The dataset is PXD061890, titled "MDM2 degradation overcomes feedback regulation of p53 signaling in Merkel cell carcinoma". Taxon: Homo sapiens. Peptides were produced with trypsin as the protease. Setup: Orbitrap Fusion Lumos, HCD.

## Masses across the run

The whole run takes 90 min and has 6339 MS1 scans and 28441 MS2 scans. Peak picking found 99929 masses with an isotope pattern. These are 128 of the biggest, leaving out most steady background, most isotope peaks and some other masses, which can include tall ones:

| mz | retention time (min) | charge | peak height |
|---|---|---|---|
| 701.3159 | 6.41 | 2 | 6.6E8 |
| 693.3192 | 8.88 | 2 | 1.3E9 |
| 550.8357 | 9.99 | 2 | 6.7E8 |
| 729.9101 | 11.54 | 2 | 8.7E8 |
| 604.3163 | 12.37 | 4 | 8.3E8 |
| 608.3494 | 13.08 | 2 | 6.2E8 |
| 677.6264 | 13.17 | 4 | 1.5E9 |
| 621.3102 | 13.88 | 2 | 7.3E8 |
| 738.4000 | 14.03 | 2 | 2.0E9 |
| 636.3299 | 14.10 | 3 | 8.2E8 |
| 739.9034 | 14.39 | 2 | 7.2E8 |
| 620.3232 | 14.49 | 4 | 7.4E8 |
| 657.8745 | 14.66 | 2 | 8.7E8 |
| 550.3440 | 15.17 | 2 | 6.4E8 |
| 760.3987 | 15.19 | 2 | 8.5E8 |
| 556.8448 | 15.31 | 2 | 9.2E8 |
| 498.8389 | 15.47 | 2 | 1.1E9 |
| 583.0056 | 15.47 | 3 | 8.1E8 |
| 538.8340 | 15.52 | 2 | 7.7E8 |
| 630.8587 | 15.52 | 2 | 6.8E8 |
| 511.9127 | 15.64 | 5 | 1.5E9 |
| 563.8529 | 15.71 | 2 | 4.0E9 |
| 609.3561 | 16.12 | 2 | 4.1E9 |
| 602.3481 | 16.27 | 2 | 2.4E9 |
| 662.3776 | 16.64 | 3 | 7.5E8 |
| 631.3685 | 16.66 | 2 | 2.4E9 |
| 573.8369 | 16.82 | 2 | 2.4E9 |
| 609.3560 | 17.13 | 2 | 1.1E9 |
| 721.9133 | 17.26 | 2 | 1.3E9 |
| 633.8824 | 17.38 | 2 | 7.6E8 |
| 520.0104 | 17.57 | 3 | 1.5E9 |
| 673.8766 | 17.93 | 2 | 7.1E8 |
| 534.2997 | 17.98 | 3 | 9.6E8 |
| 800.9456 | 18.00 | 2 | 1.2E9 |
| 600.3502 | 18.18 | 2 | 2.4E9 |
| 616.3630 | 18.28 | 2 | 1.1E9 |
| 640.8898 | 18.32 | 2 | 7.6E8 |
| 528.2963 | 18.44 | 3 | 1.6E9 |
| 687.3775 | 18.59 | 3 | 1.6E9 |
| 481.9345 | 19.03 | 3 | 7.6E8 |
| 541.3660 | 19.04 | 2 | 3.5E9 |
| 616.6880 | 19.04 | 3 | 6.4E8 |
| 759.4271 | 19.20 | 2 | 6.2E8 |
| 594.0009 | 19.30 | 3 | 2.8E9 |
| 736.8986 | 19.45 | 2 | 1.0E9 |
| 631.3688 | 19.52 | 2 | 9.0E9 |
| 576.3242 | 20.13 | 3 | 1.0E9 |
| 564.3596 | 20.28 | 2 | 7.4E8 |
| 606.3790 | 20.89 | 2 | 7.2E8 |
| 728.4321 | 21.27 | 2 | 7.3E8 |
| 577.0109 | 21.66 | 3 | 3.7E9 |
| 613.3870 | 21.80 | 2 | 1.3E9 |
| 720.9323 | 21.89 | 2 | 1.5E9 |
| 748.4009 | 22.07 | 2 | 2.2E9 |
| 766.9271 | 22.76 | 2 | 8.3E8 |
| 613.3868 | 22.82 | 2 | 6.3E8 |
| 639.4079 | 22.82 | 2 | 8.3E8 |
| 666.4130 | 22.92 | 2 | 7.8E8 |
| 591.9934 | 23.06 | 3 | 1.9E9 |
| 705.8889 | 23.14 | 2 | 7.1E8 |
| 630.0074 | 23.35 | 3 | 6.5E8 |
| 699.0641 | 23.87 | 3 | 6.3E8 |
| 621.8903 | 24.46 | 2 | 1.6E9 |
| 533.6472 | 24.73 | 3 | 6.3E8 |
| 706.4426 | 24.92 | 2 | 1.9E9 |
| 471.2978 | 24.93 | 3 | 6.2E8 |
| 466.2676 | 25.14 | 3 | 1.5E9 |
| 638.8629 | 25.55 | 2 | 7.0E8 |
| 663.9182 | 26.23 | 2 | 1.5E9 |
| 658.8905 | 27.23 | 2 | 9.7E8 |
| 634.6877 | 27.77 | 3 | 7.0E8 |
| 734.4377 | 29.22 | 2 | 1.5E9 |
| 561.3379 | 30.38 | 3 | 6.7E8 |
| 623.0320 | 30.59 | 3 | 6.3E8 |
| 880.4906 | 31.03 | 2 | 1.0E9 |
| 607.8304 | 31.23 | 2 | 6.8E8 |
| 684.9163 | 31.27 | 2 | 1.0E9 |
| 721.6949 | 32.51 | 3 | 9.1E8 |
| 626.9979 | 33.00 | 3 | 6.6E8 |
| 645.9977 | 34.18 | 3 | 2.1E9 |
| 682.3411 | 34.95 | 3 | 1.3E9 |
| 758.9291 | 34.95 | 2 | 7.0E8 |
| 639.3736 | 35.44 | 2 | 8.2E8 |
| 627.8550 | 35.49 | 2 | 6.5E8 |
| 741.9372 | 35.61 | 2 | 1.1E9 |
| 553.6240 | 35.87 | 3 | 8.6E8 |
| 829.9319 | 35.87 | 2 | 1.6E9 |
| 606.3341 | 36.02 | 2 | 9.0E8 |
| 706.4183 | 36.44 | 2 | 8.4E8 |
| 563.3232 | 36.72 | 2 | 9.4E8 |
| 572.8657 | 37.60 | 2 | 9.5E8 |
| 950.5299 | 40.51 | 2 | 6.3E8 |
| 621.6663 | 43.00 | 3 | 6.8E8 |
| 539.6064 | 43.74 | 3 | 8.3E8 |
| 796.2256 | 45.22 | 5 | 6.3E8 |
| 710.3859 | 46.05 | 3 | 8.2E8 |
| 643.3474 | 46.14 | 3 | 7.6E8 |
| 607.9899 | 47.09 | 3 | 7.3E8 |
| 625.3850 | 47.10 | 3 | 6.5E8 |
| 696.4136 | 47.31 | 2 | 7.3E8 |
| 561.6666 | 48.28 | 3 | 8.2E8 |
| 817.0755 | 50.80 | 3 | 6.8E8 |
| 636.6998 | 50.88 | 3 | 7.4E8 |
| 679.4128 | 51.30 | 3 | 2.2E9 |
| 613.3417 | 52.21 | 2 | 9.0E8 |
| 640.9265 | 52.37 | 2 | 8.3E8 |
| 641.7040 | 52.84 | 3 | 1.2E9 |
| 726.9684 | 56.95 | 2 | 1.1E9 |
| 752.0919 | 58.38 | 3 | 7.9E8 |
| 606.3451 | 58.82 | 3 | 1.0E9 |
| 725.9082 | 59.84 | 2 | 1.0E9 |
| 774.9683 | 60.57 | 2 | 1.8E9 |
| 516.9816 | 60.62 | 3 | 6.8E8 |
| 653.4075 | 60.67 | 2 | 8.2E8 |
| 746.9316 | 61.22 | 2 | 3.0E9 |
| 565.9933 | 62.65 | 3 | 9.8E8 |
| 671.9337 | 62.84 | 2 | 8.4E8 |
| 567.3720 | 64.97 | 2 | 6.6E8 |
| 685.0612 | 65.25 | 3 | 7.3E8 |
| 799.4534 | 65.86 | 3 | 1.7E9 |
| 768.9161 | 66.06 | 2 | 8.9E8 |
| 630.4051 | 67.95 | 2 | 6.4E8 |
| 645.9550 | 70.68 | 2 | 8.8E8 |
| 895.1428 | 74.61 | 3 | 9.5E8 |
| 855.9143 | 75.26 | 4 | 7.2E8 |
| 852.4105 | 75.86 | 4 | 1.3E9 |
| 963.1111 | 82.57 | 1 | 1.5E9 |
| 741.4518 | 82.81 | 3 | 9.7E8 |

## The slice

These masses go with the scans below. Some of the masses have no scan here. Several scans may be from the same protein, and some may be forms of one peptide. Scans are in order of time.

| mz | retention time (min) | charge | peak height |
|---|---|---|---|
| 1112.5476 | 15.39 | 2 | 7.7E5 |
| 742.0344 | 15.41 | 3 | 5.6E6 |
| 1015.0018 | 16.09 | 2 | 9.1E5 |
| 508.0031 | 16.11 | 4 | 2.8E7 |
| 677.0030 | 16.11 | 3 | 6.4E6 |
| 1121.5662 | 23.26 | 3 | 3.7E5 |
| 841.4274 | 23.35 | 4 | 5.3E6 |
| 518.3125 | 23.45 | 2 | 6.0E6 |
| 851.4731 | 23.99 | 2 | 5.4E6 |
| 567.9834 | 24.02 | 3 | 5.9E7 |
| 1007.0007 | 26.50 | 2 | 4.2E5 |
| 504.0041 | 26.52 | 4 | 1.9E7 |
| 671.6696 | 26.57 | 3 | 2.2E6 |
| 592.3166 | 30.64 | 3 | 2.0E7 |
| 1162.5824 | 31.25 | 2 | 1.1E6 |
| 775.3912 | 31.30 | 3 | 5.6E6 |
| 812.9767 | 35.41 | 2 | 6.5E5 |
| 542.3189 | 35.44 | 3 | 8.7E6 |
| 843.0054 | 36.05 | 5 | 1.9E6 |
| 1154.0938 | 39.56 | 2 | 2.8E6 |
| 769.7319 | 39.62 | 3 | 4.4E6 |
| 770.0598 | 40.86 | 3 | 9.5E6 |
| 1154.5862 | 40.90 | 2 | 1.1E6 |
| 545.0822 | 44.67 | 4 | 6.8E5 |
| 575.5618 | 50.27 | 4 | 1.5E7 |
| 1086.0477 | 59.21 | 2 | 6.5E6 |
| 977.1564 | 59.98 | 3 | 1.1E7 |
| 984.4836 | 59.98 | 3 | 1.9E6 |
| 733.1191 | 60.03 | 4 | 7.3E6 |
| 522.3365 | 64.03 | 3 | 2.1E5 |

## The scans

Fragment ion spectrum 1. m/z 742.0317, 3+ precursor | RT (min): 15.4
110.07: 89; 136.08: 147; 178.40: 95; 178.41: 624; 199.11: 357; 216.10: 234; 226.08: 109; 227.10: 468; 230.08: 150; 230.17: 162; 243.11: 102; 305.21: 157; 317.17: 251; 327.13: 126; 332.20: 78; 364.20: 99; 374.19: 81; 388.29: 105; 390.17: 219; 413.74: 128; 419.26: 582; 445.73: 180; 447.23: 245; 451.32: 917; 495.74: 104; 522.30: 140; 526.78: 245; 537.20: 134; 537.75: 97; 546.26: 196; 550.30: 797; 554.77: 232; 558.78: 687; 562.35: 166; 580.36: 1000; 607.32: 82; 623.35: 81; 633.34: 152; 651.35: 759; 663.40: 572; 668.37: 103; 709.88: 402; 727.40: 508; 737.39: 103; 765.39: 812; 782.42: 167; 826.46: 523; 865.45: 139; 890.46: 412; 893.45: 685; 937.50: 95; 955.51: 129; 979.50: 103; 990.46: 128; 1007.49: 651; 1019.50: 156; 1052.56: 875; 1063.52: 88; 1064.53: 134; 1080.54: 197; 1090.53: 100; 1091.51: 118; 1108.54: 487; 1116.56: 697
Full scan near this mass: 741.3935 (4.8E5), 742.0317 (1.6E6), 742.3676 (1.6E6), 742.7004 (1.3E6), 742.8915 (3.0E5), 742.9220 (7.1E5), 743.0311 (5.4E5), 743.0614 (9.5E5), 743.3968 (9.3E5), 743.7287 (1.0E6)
Interpreted peaks:
451.32 → y1 +K[+304.2071]
580.36 → y2 +E
727.40 → y3 +M[+15.9949]
364.20 → y3 2+
890.46 → y4 +Y
445.73 → y4 2+
1019.50 → y5 +E
1116.56 → y6 +P
558.78 → y6 2+
419.26 → b1 +[+304.2071]-N
550.30 → b2 +M
651.35 → b3 +T
765.39 → b4 +N
893.45 → b5 +Q
1007.49 → b6 +N
1108.54 → b7 +T
562.35 → y2-H2O
663.40 → y3-CH4SO
332.20 → y3-CH4SO 2+
826.46 → y4-CH4SO
413.74 → y4-CH4SO 2+
955.51 → y5-CH4SO
1052.56 → y6-CH4SO
526.78 → y6-CH4SO 2+
633.34 → b3-H2O
990.46 → b6-NH3
1090.53 → b7-H2O
1091.51 → b7-NH3
522.30 → a2
623.35 → a3
737.39 → a4
865.45 → a5
979.50 → a6
1080.54 → a7
199.11 → TP internal
216.10 → TN internal
227.10 → PE internal
243.11 → NQ internal
390.17 → PEY internal
537.20 → PEYM[+15.9949] internal
136.08 → immonium Y
305.21 → tag ion
Candidates, best first:
1. [+304.2071]-NMTNQNTPEYM[+15.9949]EK[+304.2071] - near certain
Protein: Histone deacetylase 2 (HDAC2, Q92769)

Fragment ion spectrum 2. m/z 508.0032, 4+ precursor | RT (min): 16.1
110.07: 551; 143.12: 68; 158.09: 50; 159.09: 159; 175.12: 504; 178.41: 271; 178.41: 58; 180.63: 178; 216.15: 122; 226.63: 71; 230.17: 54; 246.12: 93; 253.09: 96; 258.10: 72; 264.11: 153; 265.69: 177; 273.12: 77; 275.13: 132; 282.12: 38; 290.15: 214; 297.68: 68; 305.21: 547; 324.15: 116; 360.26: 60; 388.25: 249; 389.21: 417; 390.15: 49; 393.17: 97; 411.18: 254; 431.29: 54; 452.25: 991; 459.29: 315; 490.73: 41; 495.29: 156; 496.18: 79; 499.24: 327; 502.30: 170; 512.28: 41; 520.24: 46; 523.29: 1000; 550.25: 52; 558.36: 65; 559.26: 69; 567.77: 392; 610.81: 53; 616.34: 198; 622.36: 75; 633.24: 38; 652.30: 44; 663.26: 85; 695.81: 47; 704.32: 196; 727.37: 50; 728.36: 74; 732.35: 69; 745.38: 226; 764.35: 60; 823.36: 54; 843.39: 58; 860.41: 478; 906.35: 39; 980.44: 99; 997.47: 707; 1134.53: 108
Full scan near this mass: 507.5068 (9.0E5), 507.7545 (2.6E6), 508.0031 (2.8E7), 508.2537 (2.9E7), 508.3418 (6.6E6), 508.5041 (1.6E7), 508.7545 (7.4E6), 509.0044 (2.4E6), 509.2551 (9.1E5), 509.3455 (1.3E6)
Interpreted peaks:
175.12 → y1 +R
290.15 → y2 +D
389.21 → y3 +V
502.30 → y4 +L
616.34 → y5 +N
745.38 → y6 +E
860.41 → y7 +D
997.47 → y8 +H
499.24 → y8 2+
1134.53 → y9 +H
567.77 → y9 2+
704.32 → y11 2+ +SW
452.25 → b1 +[+304.2071]-M[+15.9949]
523.29 → b2 +A
622.36 → b3 +V
764.35 → b10 2+
158.09 → y1-NH3
273.12 → y2-NH3
727.37 → y6-H2O
728.36 → y6-NH3
843.39 → y7-NH3
980.44 → y8-NH3
490.73 → y8-NH3 2+
559.26 → y9-NH3 2+
652.30 → y10-NH3 2+
695.81 → y11-NH3 2+
459.29 → b2-CH4SO
558.36 → b3-CH4SO
495.29 → a2
253.09 → HD internal
275.13 → HH internal
324.15 → WH internal
390.15 → HHD internal
393.17 → SWH-H2O internal
411.18 → SWH internal
496.18 → HDEN internal
110.07 → immonium H
159.09 → immonium W
305.21 → tag ion
Candidates, best first:
1. [+304.2071]-M[+15.9949]AVSWHHDENLVDR - near certain
Protein: Alpha-ketoglutarate-dependent dioxygenase FTO (FTO, Q9C0B1)

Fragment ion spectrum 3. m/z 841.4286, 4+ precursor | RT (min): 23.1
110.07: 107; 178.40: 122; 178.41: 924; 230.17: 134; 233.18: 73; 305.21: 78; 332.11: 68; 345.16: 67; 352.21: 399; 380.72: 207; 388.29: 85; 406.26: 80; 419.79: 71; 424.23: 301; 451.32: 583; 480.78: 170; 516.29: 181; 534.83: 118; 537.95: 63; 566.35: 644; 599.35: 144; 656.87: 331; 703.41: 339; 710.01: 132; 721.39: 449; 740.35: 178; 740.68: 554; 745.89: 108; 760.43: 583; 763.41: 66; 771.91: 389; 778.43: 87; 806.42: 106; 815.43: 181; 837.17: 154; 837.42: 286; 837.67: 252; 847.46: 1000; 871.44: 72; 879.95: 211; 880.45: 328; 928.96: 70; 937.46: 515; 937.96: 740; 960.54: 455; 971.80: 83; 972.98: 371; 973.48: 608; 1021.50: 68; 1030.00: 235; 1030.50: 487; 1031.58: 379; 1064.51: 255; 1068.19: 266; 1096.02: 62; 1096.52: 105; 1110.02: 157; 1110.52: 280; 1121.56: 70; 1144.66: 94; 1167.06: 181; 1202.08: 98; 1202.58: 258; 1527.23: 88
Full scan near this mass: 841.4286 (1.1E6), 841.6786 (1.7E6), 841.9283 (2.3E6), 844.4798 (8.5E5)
Interpreted peaks:
451.32 → y1 +K[+304.2071]
566.35 → y2 +D
703.41 → y3 +H
352.21 → y3 2+
760.43 → y4 +G
380.72 → y4 2+
847.46 → y5 +S
424.23 → y5 2+
960.54 → y6 +L
480.78 → y6 2+
1031.58 → y7 +A
516.29 → y7 2+
1144.66 → y8 +L
406.26 → b1 +[+304.2071]-T
419.79 → b2 2+ +K[+304.2071]
534.83 → b4 2+ +TE
599.35 → b5 2+ +E
656.87 → b6 2+ +D
721.39 → b7 2+ +E
771.91 → b8 2+ +T
815.43 → b9 2+ +S
879.95 → b10 2+ +E
937.46 → b11 2+ +D
972.98 → b12 2+ +A
1030.00 → b13 2+ +N
1110.02 → b14 2+ +C[+57.0215]
1202.08 → b16 2+ +LA
806.42 → b9-H2O 2+
928.96 → b11-NH3 2+
1021.50 → b13-NH3 2+
837.17 → p-NH3 4+
332.11 → SED internal
345.16 → C[+57.0215]LA internal
110.07 → immonium H
305.21 → tag ion
837.42 → p-NH3 4+ isotope
837.67 → p-NH3 4+ 2nd isotope
880.45 → b10 2+ isotope
937.96 → b11 2+ isotope
973.48 → b12 2+ isotope
1030.50 → b13 2+ isotope
1110.52 → b14 2+ isotope
1202.58 → b16 2+ isotope
Candidates, best first:
1. [+304.2071]-TK[+304.2071]TEEDETSEDANC[+57.0215]LALSGHDK[+304.2071] - near certain
Protein: Poly(A) polymerase alpha (PAPOLA, P51003)

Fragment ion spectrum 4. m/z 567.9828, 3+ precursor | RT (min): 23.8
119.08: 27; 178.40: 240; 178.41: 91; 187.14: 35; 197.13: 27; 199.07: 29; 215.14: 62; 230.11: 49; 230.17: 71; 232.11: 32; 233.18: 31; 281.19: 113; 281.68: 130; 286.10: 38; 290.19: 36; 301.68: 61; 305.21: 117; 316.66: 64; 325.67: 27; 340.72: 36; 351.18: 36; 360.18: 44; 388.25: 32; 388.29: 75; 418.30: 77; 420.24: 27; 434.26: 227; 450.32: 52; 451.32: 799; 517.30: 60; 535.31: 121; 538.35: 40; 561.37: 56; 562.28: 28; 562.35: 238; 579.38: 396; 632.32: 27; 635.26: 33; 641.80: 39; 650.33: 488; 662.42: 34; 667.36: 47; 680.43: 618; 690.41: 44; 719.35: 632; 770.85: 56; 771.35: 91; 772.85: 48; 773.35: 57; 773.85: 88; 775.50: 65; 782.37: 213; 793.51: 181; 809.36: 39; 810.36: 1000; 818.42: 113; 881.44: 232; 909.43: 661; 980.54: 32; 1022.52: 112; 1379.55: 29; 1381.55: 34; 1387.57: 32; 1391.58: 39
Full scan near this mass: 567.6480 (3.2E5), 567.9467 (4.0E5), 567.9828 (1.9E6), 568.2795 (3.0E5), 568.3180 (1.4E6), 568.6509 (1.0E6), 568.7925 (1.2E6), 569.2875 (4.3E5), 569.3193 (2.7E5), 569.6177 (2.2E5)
Interpreted peaks:
451.32 → y1 +K[+304.2071]
579.38 → y2 +Q
290.19 → y2 2+
680.43 → y3 +T
340.72 → y3 2+
793.51 → y4 +L
434.26 → b1 +[+304.2071]-E
535.31 → b2 +T
650.33 → b3 +D
810.36 → b4 +C[+57.0215]
909.43 → b5 +V
1022.52 → b6 +L
561.37 → y2-H2O
562.35 → y2-NH3
281.68 → y2-NH3 2+
662.42 → y3-H2O
775.50 → y4-H2O
388.25 → y4-H2O 2+
517.30 → b2-H2O
632.32 → b3-H2O
782.37 → a4
881.44 → a5
187.14 → LT-CO internal
197.13 → LT-H2O internal
215.14 → LT internal
230.11 → TQ internal
305.21 → tag ion
Candidates, best first:
1. [+304.2071]-ETDC[+57.0215]VLTQK[+304.2071] - near certain
Protein: Poly(A) polymerase alpha (PAPOLA, P51003)

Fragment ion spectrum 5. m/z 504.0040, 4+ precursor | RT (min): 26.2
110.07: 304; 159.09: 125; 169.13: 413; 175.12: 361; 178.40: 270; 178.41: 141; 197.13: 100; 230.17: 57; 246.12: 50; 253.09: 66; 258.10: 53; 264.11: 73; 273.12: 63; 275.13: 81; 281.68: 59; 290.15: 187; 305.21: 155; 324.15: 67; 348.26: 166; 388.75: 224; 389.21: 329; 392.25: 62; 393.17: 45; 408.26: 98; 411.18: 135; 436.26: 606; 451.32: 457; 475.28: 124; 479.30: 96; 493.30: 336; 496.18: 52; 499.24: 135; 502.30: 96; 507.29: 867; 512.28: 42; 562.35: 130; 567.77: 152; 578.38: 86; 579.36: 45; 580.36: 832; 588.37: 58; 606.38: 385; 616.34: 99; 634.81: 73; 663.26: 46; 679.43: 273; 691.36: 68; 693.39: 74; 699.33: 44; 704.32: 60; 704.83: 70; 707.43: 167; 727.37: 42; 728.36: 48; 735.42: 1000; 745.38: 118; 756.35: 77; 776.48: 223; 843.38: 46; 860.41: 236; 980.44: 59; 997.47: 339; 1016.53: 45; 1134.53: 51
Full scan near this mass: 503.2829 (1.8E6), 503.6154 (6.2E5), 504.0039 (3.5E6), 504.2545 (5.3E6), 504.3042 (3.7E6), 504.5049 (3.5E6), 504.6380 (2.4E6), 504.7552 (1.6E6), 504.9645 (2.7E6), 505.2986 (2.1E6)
Against scan 2, this peptide measures about 16.00 Da lighter. Recurring here: that scan's y5, y6, y7, y8, y8 2+, y9, y9 2+ and y11 2+. Shifted by that mass, divided by the ion's charge: scan 2's b1 to 436.26, b2 to 507.29, b10 2+ to 756.35.
Interpreted peaks:
175.12 → y1 +R
290.15 → y2 +D
389.21 → y3 +V
502.30 → y4 +L
616.34 → y5 +N
745.38 → y6 +E
860.41 → y7 +D
997.47 → y8 +H
499.24 → y8 2+
1134.53 → y9 +H
567.77 → y9 2+
704.32 → y11 2+ +SW
436.26 → b1 +[+304.2071]-M
507.29 → b2 +A
693.39 → b4 +VS
1016.53 → b6 +WH
634.81 → b8 2+ +HD
699.33 → b9 2+ +E
756.35 → b10 2+ +N
273.12 → y2-NH3
727.37 → y6-H2O
728.36 → y6-NH3
843.38 → y7-NH3
980.44 → y8-NH3
408.26 → a1
479.30 → a2
253.09 → HD internal
275.13 → HH internal
324.15 → WH internal
393.17 → SWH-H2O internal
411.18 → SWH internal
496.18 → HDEN internal
110.07 → immonium H
159.09 → immonium W
305.21 → tag ion
704.83 → y11 2+ isotope
Candidates, best first:
1. [+304.2071]-MAVSWHHDENLVDR - near certain
Protein: Alpha-ketoglutarate-dependent dioxygenase FTO (FTO, Q9C0B1)

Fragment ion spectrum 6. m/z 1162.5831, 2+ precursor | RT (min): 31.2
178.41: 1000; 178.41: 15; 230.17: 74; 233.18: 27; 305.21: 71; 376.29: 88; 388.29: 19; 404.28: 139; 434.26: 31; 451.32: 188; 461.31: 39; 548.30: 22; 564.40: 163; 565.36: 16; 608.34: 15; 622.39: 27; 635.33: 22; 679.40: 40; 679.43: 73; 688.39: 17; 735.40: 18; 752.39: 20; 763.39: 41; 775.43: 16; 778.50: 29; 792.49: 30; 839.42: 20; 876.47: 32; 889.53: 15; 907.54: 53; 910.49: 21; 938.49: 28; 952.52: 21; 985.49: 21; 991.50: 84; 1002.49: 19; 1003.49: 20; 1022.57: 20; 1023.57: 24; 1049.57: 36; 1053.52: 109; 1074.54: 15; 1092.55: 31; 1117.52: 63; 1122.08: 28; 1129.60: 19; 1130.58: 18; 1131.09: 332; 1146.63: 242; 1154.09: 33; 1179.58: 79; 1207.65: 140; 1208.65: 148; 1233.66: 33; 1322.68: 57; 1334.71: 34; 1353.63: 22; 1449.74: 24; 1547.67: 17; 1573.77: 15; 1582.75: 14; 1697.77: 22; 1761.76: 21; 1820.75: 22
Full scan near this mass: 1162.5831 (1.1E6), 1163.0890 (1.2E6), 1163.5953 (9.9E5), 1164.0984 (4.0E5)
Interpreted peaks:
451.32 → y1 +K[+304.2071]
564.40 → y2 +I
679.43 → y3 +D
778.50 → y4 +V
907.54 → y5 +E
1022.57 → y6 +D
1207.65 → y8 +GQ
1322.68 → y9 +N[+0.9840]
404.28 → b1 +[+304.2071]-V
461.31 → b2 +G
608.34 → b3 +M[+15.9949]
752.39 → b5 +GS
839.42 → b6 +S
1002.49 → b7 +Y
1117.52 → b8 +N[+0.9840]
889.53 → y5-H2O
688.39 → b5-CH4SO
775.43 → b6-CH4SO
938.49 → b7-CH4SO
1053.52 → b8-CH4SO
1353.63 → b11-CH4SO
376.29 → a1
1130.58 → p-CH4SO 2+
305.21 → tag ion
1003.49 → b7 isotope
1023.57 → y6 isotope
1208.65 → y8 isotope
Candidates, best first:
1. [+304.2071]-VGM[+15.9949]GSSYN[+0.9840]GQDEVDIK[+304.2071] - near certain
Protein: Alpha-ketoglutarate-dependent dioxygenase FTO (FTO, Q9C0B1)

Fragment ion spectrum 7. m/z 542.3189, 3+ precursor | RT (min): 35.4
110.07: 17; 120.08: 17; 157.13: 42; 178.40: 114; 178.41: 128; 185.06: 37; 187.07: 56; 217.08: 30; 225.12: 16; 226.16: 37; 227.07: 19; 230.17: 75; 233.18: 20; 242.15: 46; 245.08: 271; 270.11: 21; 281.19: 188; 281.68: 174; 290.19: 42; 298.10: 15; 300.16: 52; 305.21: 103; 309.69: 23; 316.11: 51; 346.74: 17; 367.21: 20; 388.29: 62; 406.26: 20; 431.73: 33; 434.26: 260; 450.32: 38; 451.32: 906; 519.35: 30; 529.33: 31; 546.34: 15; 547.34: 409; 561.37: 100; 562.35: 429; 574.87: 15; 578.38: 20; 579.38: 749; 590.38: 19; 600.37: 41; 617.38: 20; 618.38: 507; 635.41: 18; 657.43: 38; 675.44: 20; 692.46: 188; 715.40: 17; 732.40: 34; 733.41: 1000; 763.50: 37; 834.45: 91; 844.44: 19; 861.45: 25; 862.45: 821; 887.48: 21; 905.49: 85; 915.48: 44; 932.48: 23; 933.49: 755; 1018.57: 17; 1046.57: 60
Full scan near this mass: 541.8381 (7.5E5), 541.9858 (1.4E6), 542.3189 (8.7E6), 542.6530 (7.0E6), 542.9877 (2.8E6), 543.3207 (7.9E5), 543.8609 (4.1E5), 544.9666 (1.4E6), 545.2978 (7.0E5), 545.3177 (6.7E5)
Interpreted peaks:
451.32 → y1 +K[+304.2071]
226.16 → y1 2+
579.38 → y2 +Q
290.19 → y2 2+
692.46 → y3 +L
346.74 → y3 2+
763.50 → y4 +A
434.26 → b1 +[+304.2071]-E
547.34 → b2 +L
618.38 → b3 +A
733.41 → b4 +D
862.45 → b5 +E
933.49 → b6 +A
1046.57 → b7 +L
561.37 → y2-H2O
562.35 → y2-NH3
281.68 → y2-NH3 2+
675.44 → y3-NH3
529.33 → b2-H2O
600.37 → b3-H2O
715.40 → b4-H2O
844.44 → b5-H2O
915.48 → b6-H2O
406.26 → a1
519.35 → a2
590.38 → a3
834.45 → a5
905.49 → a6
1018.57 → a7
187.07 → AD internal
217.08 → DE-CO internal
227.07 → DE-H2O internal
242.15 → LQ internal
245.08 → DE internal
298.10 → ADE-H2O internal
300.16 → LAD internal
316.11 → ADE internal
305.21 → tag ion
Candidates, best first:
1. [+304.2071]-ELADEALQK[+304.2071] - near certain
Protein: Acetyl-coenzyme A synthetase, cytoplasmic (ACSS2, Q9NR19)

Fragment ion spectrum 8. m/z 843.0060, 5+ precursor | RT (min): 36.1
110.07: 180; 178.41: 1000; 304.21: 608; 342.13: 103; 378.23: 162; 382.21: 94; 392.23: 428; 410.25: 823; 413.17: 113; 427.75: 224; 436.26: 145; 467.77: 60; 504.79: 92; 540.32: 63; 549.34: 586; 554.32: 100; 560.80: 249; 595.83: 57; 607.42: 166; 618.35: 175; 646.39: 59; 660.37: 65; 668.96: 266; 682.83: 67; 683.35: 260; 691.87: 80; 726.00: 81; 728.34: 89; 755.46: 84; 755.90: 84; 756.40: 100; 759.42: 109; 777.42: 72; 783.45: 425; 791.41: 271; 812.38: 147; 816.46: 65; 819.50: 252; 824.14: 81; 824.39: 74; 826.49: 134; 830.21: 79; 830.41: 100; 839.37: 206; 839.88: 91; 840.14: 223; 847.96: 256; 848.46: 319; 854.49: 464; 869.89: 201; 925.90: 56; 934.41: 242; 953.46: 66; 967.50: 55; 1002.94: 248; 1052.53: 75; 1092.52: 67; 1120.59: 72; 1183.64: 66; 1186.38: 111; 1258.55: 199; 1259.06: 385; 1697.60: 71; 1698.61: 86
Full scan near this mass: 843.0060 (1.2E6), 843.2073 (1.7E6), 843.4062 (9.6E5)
Interpreted peaks:
607.42 → y2 +K[+304.2071]R
304.21 → y2 2+
819.50 → y4 +PD
410.25 → y4 2+
467.77 → y5 2+ +D
1120.59 → y7 +GE
560.80 → y7 2+
682.83 → y9 2+ +ED
812.38 → y12 2+ +SGD
869.89 → y13 2+ +D
934.41 → y14 2+ +E
1002.94 → y15 2+ +H
668.96 → y15 3+
1258.55 → y20 2+
839.37 → y20 3+
436.26 → b1 +[+304.2071]-M
549.34 → b2 +L
646.39 → b3 +P
783.45 → b4 +H
392.23 → b4 2+
854.49 → b5 +A
427.75 → b5 2+
504.79 → b7 2+ +PG
554.32 → b8 2+ +V
618.35 → b9 2+ +Q
691.87 → b10 2+ +M[+15.9949]
755.90 → b11 2+ +Q
791.41 → b12 2+ +A
847.96 → b13 2+ +I
925.90 → y14-NH3 2+
755.46 → a4
826.49 → a5
342.13 → PED internal
382.21 → PGVQ internal
413.17 → PEDA internal
110.07 → immonium H
756.40 → b11 2+ isotope
848.46 → b13 2+ isotope
1259.06 → y20 2+ isotope
Candidates, best first:
1. [+304.2071]-MLPHAPGVQM[+15.9949]QAIPEDAVHEDSGDEDGEDPDK[+304.2071]R at M+1 - near certain
Protein: Histone deacetylase 2 (HDAC2, Q92769)

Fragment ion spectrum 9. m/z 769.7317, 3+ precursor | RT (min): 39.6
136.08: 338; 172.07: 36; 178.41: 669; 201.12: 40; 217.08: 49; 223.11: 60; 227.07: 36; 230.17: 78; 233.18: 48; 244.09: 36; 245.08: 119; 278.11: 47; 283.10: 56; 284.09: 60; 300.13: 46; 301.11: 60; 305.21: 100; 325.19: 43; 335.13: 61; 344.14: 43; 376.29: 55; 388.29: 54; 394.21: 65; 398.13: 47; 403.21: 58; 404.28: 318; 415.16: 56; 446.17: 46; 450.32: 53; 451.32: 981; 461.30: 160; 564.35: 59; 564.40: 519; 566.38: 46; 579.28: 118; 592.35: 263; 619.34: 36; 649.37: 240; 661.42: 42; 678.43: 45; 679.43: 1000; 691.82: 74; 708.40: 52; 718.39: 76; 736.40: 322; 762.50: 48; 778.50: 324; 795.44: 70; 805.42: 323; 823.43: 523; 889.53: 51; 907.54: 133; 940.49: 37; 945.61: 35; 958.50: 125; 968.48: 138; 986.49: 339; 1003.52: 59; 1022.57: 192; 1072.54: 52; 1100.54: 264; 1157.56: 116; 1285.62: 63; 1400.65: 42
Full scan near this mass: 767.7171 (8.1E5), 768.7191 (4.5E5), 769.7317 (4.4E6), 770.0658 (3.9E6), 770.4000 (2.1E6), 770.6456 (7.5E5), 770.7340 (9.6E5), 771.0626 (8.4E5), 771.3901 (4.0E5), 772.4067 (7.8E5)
Against scan 6, this peptide measures about 16.98 Da lighter. The peaks in common include scan 6's b1, b2, y1, y2, y3, y4, y5 and y6. Shifted by that mass: scan 6's b8 to 1100.54.
Interpreted peaks:
451.32 → y1 +K[+304.2071]
564.40 → y2 +I
679.43 → y3 +D
778.50 → y4 +V
907.54 → y5 +E
1022.57 → y6 +D
404.28 → b1 +[+304.2071]-V
461.30 → b2 +G
592.35 → b3 +M
649.37 → b4 +G
736.40 → b5 +S
823.43 → b6 +S
986.49 → b7 +Y
1100.54 → b8 +N
1157.56 → b9 +G
1285.62 → b10 +Q
1400.65 → b11 +D
661.42 → y3-H2O
889.53 → y5-H2O
718.39 → b5-H2O
805.42 → b6-H2O
968.48 → b7-H2O
376.29 → a1
564.35 → a3
708.40 → a5
795.44 → a6
958.50 → a7
1072.54 → a8
172.07 → NG internal
217.08 → DE-CO internal
227.07 → DE-H2O internal
244.09 → QD internal
245.08 → DE internal
278.11 → YN internal
300.13 → NGQ internal
301.11 → GQD internal
335.13 → YNG internal
344.14 → DEV internal
415.16 → NGQD internal
136.08 → immonium Y
305.21 → tag ion
Candidates, best first:
1. [+304.2071]-VGMGSSYNGQDEVDIK[+304.2071] - near certain
Protein: Alpha-ketoglutarate-dependent dioxygenase FTO (FTO, Q9C0B1)

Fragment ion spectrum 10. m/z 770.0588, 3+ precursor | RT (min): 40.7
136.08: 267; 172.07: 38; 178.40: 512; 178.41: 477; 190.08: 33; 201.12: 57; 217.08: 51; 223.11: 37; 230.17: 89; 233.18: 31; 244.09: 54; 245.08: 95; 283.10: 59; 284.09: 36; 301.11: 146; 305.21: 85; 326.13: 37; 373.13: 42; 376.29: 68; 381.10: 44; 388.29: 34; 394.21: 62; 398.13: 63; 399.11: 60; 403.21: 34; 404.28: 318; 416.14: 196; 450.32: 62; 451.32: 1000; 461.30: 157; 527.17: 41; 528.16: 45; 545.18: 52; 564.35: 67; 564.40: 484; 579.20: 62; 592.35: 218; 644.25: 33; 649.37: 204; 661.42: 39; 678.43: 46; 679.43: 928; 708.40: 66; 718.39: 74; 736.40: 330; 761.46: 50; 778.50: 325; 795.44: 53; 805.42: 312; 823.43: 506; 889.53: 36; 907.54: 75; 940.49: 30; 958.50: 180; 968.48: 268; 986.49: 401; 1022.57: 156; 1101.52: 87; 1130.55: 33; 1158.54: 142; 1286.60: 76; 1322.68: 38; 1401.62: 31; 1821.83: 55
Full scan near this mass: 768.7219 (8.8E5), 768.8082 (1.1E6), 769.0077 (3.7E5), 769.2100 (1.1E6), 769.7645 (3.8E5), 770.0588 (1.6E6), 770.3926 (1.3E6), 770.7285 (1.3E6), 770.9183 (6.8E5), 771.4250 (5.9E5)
Relative to scan 9, the neutral mass is about 0.98 Da heavier. Shared peaks include that scan's b6, b7, y1, y2, y3, y4, y5 and y6. Shifted by that mass: scan 9's b8 to 1101.52, b9 to 1158.54, b10 to 1286.60, b11 to 1401.62.
Interpreted peaks:
451.32 → y1 +K[+304.2071]
564.40 → y2 +I
679.43 → y3 +D
778.50 → y4 +V
907.54 → y5 +E
1022.57 → y6 +D
1322.68 → y9 +N[+0.9840]GQ
404.28 → b1 +[+304.2071]-V
461.30 → b2 +G
592.35 → b3 +M
649.37 → b4 +G
736.40 → b5 +S
823.43 → b6 +S
986.49 → b7 +Y
1101.52 → b8 +N[+0.9840]
1158.54 → b9 +G
1286.60 → b10 +Q
1401.62 → b11 +D
661.42 → y3-H2O
889.53 → y5-H2O
718.39 → b5-H2O
805.42 → b6-H2O
968.48 → b7-H2O
376.29 → a1
564.35 → a3
708.40 → a5
795.44 → a6
958.50 → a7
1130.55 → a9
217.08 → DE-CO internal
244.09 → QD internal
245.08 → DE internal
301.11 → N[+0.9840]GQ internal
373.13 → QDE internal
416.14 → N[+0.9840]GQD internal
136.08 → immonium Y
305.21 → tag ion
Candidates, best first:
1. [+304.2071]-VGMGSSYN[+0.9840]GQDEVDIK[+304.2071] - near certain
Protein: Alpha-ketoglutarate-dependent dioxygenase FTO (FTO, Q9C0B1)

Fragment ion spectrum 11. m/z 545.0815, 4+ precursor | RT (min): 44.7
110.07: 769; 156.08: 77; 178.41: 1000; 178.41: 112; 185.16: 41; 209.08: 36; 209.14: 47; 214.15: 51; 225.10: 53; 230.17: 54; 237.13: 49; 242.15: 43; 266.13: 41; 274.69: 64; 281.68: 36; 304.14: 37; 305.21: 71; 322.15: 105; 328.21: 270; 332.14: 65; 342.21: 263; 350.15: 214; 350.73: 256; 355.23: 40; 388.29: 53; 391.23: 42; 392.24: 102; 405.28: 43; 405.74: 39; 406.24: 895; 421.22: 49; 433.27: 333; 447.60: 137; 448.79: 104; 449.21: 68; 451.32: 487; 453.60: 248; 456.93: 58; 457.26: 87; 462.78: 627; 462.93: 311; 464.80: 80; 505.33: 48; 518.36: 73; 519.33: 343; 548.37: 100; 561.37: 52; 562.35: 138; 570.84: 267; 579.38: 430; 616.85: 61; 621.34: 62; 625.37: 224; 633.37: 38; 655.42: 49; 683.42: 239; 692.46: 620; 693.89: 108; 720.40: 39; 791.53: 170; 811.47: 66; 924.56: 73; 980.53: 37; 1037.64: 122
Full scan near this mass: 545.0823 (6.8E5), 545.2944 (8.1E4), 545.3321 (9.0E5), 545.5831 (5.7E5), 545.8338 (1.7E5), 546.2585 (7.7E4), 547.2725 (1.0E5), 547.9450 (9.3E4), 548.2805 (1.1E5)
Interpreted peaks:
451.32 → y1 +K[+304.2071]
579.38 → y2 +Q
692.46 → y3 +L
791.53 → y4 +V
464.80 → y5 2+ +H
570.84 → y7 2+ +PN[+0.9840]
433.27 → b1 +[+304.2071]-Q
683.42 → b3 +LH
342.21 → b3 2+
811.47 → b4 +Q
406.24 → b4 2+
924.56 → b5 +L
462.78 → b5 2+
1037.64 → b6 +L
519.33 → b6 2+
625.37 → b8 2+ +PN[+0.9840]
693.89 → b9 2+ +H
462.93 → b9 3+
561.37 → y2-H2O
562.35 → y2-NH3
281.68 → y2-NH3 2+
616.85 → b8-NH3 2+
405.28 → a1
518.36 → a2
655.42 → a3
209.14 → HV-CO internal
214.15 → QL-CO internal
237.13 → HV internal
242.15 → QL internal
266.13 → HQ internal
350.15 → PN[+0.9840]H internal
355.23 → QLL internal
449.21 → PN[+0.9840]HV internal
110.07 → immonium H
305.21 → tag ion
Candidates, best first:
1. [+304.2071]-QLHQLLPN[+0.9840]HVLQK[+304.2071] - very likely
Protein: Poly(A) polymerase alpha (PAPOLA, P51003)

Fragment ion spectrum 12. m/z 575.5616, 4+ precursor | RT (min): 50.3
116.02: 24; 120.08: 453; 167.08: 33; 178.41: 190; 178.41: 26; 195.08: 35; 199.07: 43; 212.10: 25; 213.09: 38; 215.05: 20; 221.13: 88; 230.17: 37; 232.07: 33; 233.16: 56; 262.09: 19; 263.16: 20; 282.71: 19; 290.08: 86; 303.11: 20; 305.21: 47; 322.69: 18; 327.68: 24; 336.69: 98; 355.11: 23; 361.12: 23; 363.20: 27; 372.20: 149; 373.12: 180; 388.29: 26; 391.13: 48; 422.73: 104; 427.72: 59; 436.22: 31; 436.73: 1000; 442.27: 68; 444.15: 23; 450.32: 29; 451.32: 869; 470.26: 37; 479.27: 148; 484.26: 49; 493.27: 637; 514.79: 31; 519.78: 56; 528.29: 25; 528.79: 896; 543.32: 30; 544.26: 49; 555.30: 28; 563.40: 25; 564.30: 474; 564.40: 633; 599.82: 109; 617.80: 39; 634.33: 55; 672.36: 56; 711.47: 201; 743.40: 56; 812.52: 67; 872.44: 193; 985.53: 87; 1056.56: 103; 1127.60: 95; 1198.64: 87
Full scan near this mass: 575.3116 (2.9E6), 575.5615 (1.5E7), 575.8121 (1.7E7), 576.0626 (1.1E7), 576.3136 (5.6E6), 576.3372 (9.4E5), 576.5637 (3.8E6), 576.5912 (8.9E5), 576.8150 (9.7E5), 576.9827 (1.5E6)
Interpreted peaks:
451.32 → y1 +K[+304.2071]
564.40 → y2 +L
282.71 → y2 2+
711.47 → y3 +F
812.52 → y4 +T
442.27 → b1 +[+304.2071]-H
543.32 → b2 +T
672.36 → b3 +E
336.69 → b3 2+
743.40 → b4 +A
372.20 → b4 2+
872.44 → b5 +E
436.73 → b5 2+
985.53 → b6 +I
493.27 → b6 2+
1056.56 → b7 +A
528.79 → b7 2+
1127.60 → b8 +A
564.30 → b8 2+
1198.64 → b9 +A
599.82 → b9 2+
263.16 → b2-H2O 2+
327.68 → b3-H2O 2+
363.20 → b4-H2O 2+
427.72 → b5-H2O 2+
484.26 → b6-H2O 2+
519.78 → b7-H2O 2+
555.30 → b8-H2O 2+
232.07 → AC[+57.0215] internal
262.09 → C[+57.0215]E-CO internal
290.08 → C[+57.0215]E internal
303.11 → AAC[+57.0215] internal
361.12 → AC[+57.0215]E internal
373.12 → C[+57.0215]ET-H2O internal
391.13 → C[+57.0215]ET internal
120.08 → immonium F
305.21 → tag ion
Candidates, best first:
1. [+304.2071]-HTEAEIAAAC[+57.0215]ETFLK[+304.2071] - near certain
Protein: Alpha-ketoglutarate-dependent dioxygenase FTO (FTO, Q9C0B1)

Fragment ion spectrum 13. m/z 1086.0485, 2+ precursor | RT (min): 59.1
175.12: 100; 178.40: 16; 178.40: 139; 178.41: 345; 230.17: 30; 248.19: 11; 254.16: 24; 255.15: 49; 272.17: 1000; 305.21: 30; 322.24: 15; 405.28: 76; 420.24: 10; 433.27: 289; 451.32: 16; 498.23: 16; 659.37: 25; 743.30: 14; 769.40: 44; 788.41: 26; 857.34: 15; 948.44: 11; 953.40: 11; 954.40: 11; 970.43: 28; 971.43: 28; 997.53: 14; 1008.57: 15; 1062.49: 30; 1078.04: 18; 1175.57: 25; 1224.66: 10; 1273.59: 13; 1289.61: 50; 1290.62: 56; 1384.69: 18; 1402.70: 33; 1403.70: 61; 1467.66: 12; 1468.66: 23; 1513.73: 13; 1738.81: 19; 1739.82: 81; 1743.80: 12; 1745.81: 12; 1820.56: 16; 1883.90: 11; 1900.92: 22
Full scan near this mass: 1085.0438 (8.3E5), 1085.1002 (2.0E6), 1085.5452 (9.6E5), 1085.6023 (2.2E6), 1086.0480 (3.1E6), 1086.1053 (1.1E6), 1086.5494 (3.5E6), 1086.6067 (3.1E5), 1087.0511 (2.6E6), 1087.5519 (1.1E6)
Interpreted peaks:
175.12 → y1 +R
272.17 → y2 +P
769.40 → y6
1738.81 → y14
433.27 → b1 +[+304.2071]-Q
659.37 → b3 +PE
788.41 → b4 +E
948.44 → b5 +C[+57.0215]
1062.49 → b6 +N
1175.57 → b7 +L
1289.61 → b8 +N
1402.70 → b9 +L
254.16 → y2-H2O
255.15 → y2-NH3
1384.69 → b9-H2O
405.28 → a1
498.23 → PVWD internal
743.30 → PEEC[+57.0215]NL internal
305.21 → tag ion
1290.62 → b8 isotope
Candidates, best first:
1. [+304.2071]-QPEEC[+57.0215]NLNLPVWDPR - near certain
Protein: Poly(A) polymerase alpha (PAPOLA, P51003)

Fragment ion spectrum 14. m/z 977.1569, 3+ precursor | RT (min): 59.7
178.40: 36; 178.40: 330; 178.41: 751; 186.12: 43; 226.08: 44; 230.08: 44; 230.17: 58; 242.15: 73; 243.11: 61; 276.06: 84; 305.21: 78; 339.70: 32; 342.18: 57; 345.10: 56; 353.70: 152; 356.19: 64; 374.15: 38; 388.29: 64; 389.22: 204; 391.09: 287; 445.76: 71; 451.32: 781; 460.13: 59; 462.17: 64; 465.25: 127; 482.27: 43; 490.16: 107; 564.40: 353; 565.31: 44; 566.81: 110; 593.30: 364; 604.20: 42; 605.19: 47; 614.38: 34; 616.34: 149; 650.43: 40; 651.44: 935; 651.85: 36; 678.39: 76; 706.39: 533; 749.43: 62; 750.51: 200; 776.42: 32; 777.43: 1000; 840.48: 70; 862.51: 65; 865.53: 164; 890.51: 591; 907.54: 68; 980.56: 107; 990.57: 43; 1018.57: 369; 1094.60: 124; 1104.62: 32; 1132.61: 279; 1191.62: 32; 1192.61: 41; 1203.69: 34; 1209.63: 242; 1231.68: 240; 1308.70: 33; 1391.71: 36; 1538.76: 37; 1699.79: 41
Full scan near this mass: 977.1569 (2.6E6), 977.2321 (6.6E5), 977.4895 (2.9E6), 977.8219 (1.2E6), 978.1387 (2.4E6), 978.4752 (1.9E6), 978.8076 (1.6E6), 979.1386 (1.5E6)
Interpreted peaks:
451.32 → y1 +K[+304.2071]
564.40 → y2 +L
651.44 → y3 +S
750.51 → y4 +V
865.53 → y5 +D
980.56 → y6 +D
1094.60 → y7 +N
1209.63 → y8 +D
1308.70 → y9 +V
1538.76 → y11 +DD
465.25 → b1 +[+304.2071]-C[+57.0215]
593.30 → b2 +Q
706.39 → b3 +L
777.43 → b4 +A
890.51 → b5 +L
1018.57 → b6 +Q
1132.61 → b7 +N
1231.68 → b8 +V
1391.71 → b9 +C[+57.0215]
482.27 → y6-NH3 2+
1191.62 → y8-H2O
1192.61 → y8-NH3
565.31 → a2
678.39 → a3
749.43 → a4
862.51 → a5
990.57 → a6
1104.62 → a7
1203.69 → a8
230.08 → DN internal
242.15 → QL internal
243.11 → QN internal
276.06 → C[+57.0215]D internal
342.18 → QNV internal
345.10 → DND internal
356.19 → LQN internal
374.15 → NVC[+57.0215] internal
391.09 → C[+57.0215]DD internal
460.13 → DNDD internal
490.16 → VC[+57.0215]DD internal
305.21 → tag ion
Candidates, best first:
1. [+304.2071]-C[+57.0215]QLALQNVC[+57.0215]DDVDNDDVSLK[+304.2071] - near certain
Protein: Alpha-ketoglutarate-dependent dioxygenase FTO (FTO, Q9C0B1)

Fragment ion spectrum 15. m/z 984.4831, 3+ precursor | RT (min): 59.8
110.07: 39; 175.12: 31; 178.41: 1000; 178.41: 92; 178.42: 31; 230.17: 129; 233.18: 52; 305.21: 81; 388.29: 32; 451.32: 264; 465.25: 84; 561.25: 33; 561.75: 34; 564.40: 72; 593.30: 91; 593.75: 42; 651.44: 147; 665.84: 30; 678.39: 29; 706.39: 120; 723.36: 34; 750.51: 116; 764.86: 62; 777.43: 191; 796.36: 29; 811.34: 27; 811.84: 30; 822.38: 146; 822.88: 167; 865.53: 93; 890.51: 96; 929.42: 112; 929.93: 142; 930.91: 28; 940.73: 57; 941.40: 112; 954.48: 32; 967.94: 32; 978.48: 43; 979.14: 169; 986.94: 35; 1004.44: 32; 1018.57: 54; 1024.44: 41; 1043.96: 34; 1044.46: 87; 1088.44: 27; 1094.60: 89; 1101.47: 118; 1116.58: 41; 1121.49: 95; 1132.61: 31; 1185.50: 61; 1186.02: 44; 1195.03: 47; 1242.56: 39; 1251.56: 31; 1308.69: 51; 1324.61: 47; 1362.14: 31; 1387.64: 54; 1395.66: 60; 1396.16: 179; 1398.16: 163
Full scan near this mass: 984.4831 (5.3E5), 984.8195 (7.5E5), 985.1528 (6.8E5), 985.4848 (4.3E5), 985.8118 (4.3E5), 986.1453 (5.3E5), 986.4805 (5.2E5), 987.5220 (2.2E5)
Against scan 14, the neutral mass is about 21.98 Da heavier. Recurring here: scan 14's b7, y1, y2, y3, y4, y5, y7 and y9.
Interpreted peaks:
451.32 → y1 +K[+304.2071]
564.40 → y2 +L
651.44 → y3 +S
750.51 → y4 +V
865.53 → y5 +D
1094.60 → y7 +ND
1308.69 → y9 +VD
723.36 → y10 2+ +D[+21.9819]
465.25 → b1 +[+304.2071]-C[+57.0215]
593.30 → b2 +Q
706.39 → b3 +L
777.43 → b4 +A
890.51 → b5 +L
1018.57 → b6 +Q
1132.61 → b7 +N
678.39 → a3
978.48 → p-H2O 3+
305.21 → tag ion
Candidates, best first:
1. [+304.2071]-C[+57.0215]QLALQNVC[+57.0215]DDVDNDDVSLK[+304.2071] plus a sodium ion in place of a proton (+21.982 Da), site not determined - very likely
Protein: Alpha-ketoglutarate-dependent dioxygenase FTO (FTO, Q9C0B1)

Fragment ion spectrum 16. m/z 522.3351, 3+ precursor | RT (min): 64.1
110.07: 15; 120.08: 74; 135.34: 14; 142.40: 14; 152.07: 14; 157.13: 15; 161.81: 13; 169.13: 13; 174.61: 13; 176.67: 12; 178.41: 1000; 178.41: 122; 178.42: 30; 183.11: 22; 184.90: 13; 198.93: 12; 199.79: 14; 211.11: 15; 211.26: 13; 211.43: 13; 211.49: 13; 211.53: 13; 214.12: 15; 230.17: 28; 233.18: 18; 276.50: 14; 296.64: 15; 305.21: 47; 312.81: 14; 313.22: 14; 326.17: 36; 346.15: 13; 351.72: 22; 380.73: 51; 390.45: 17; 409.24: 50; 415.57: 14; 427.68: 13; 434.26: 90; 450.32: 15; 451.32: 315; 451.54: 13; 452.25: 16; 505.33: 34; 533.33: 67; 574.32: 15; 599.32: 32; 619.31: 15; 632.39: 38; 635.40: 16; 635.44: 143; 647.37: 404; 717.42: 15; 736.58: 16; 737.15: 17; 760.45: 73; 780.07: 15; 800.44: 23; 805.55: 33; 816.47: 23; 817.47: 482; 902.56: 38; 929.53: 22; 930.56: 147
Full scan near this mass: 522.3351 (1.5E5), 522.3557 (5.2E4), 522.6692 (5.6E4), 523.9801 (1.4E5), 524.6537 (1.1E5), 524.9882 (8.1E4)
Interpreted peaks:
451.32 → y1 +K[+304.2071]
635.44 → y3 +LA
805.55 → y5 +GL
434.26 → b1 +[+304.2071]-E
533.33 → b2 +V
647.37 → b3 +N
760.45 → b4 +L
817.47 → b5 +G
930.56 → b6 +L
800.44 → b5-NH3
505.33 → a2
902.56 → a6
214.12 → VN internal
305.21 → tag ion
Candidates, best first:
1. [+304.2071]-EVNLGLLAK[+304.2071] - near certain
Protein: Protein mono-ADP-ribosyltransferase PARP4 (PARP4, Q9UKK3)

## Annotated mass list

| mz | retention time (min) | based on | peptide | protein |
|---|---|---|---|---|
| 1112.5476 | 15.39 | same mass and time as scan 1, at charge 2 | [+304.2071]-NMTNQNTPEYM[+15.9949]EK[+304.2071] | HDAC2 |
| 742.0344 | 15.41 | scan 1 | [+304.2071]-NMTNQNTPEYM[+15.9949]EK[+304.2071] | HDAC2 |
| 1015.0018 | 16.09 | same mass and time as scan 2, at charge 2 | [+304.2071]-M[+15.9949]AVSWHHDENLVDR | FTO |
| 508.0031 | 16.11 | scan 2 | [+304.2071]-M[+15.9949]AVSWHHDENLVDR | FTO |
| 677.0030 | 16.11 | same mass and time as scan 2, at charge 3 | [+304.2071]-M[+15.9949]AVSWHHDENLVDR | FTO |
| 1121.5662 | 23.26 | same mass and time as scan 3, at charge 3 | [+304.2071]-TK[+304.2071]TEEDETSEDANC[+57.0215]LALSGHDK[+304.2071] | PAPOLA |
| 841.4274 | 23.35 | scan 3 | [+304.2071]-TK[+304.2071]TEEDETSEDANC[+57.0215]LALSGHDK[+304.2071] | PAPOLA |
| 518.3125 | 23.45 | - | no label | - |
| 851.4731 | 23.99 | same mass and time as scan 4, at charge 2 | [+304.2071]-ETDC[+57.0215]VLTQK[+304.2071] | PAPOLA |
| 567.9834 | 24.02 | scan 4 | [+304.2071]-ETDC[+57.0215]VLTQK[+304.2071] | PAPOLA |
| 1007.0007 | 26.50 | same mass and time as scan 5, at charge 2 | [+304.2071]-MAVSWHHDENLVDR | FTO |
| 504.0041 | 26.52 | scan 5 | [+304.2071]-MAVSWHHDENLVDR | FTO |
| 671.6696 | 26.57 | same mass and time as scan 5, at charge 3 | [+304.2071]-MAVSWHHDENLVDR | FTO |
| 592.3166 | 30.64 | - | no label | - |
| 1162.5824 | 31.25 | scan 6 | [+304.2071]-VGM[+15.9949]GSSYN[+0.9840]GQDEVDIK[+304.2071] | FTO |
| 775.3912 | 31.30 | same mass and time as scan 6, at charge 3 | [+304.2071]-VGM[+15.9949]GSSYN[+0.9840]GQDEVDIK[+304.2071] | FTO |
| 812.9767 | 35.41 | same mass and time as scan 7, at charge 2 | [+304.2071]-ELADEALQK[+304.2071] | ACSS2 |
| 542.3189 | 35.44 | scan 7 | [+304.2071]-ELADEALQK[+304.2071] | ACSS2 |
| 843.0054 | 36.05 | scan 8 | [+304.2071]-MLPHAPGVQM[+15.9949]QAIPEDAVHEDSGDEDGEDPDK[+304.2071]R at M+1 | HDAC2 |
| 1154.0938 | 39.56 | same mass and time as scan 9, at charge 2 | [+304.2071]-VGMGSSYNGQDEVDIK[+304.2071] | FTO |
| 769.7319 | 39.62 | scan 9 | [+304.2071]-VGMGSSYNGQDEVDIK[+304.2071] | FTO |
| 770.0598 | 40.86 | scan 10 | [+304.2071]-VGMGSSYN[+0.9840]GQDEVDIK[+304.2071] | FTO |
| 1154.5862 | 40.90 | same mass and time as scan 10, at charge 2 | [+304.2071]-VGMGSSYN[+0.9840]GQDEVDIK[+304.2071] | FTO |
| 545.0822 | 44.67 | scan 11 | [+304.2071]-QLHQLLPN[+0.9840]HVLQK[+304.2071] | PAPOLA |
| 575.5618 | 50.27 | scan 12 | [+304.2071]-HTEAEIAAAC[+57.0215]ETFLK[+304.2071] | FTO |
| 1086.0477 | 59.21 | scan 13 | [+304.2071]-QPEEC[+57.0215]NLNLPVWDPR | PAPOLA |
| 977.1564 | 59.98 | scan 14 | [+304.2071]-C[+57.0215]QLALQNVC[+57.0215]DDVDNDDVSLK[+304.2071] | FTO |
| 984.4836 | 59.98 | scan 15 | [+304.2071]-C[+57.0215]QLALQNVC[+57.0215]DDVDNDDVSLK[+304.2071] and a sodium ion in place of a proton (+21.982 Da), position not fixed by the fragments | FTO |
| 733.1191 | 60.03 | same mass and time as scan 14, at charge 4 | [+304.2071]-C[+57.0215]QLALQNVC[+57.0215]DDVDNDDVSLK[+304.2071] | FTO |
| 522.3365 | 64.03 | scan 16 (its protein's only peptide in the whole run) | [+304.2071]-EVNLGLLAK[+304.2071] | PARP4 (rests on one peptide) |

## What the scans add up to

- Scans 1 and 8: 2 peptides of Histone deacetylase 2 (HDAC2, Q92769). These scans cover residues 350-362 and 373-405 of its 488 residues.
- Scans 2, 5, 6, 9, 10, 12, 14 and 15: 4 peptides of Alpha-ketoglutarate-dependent dioxygenase FTO (FTO, Q9C0B1). These scans cover residues 127-141, 179-194, 226-239 and 338-357 of its 505 residues.
- Scans 3, 4, 11 and 13: 4 peptides of Poly(A) polymerase alpha (PAPOLA, P51003). These scans cover residues 33-41, 289-303, 492-504 and 664-685 of its 745 residues.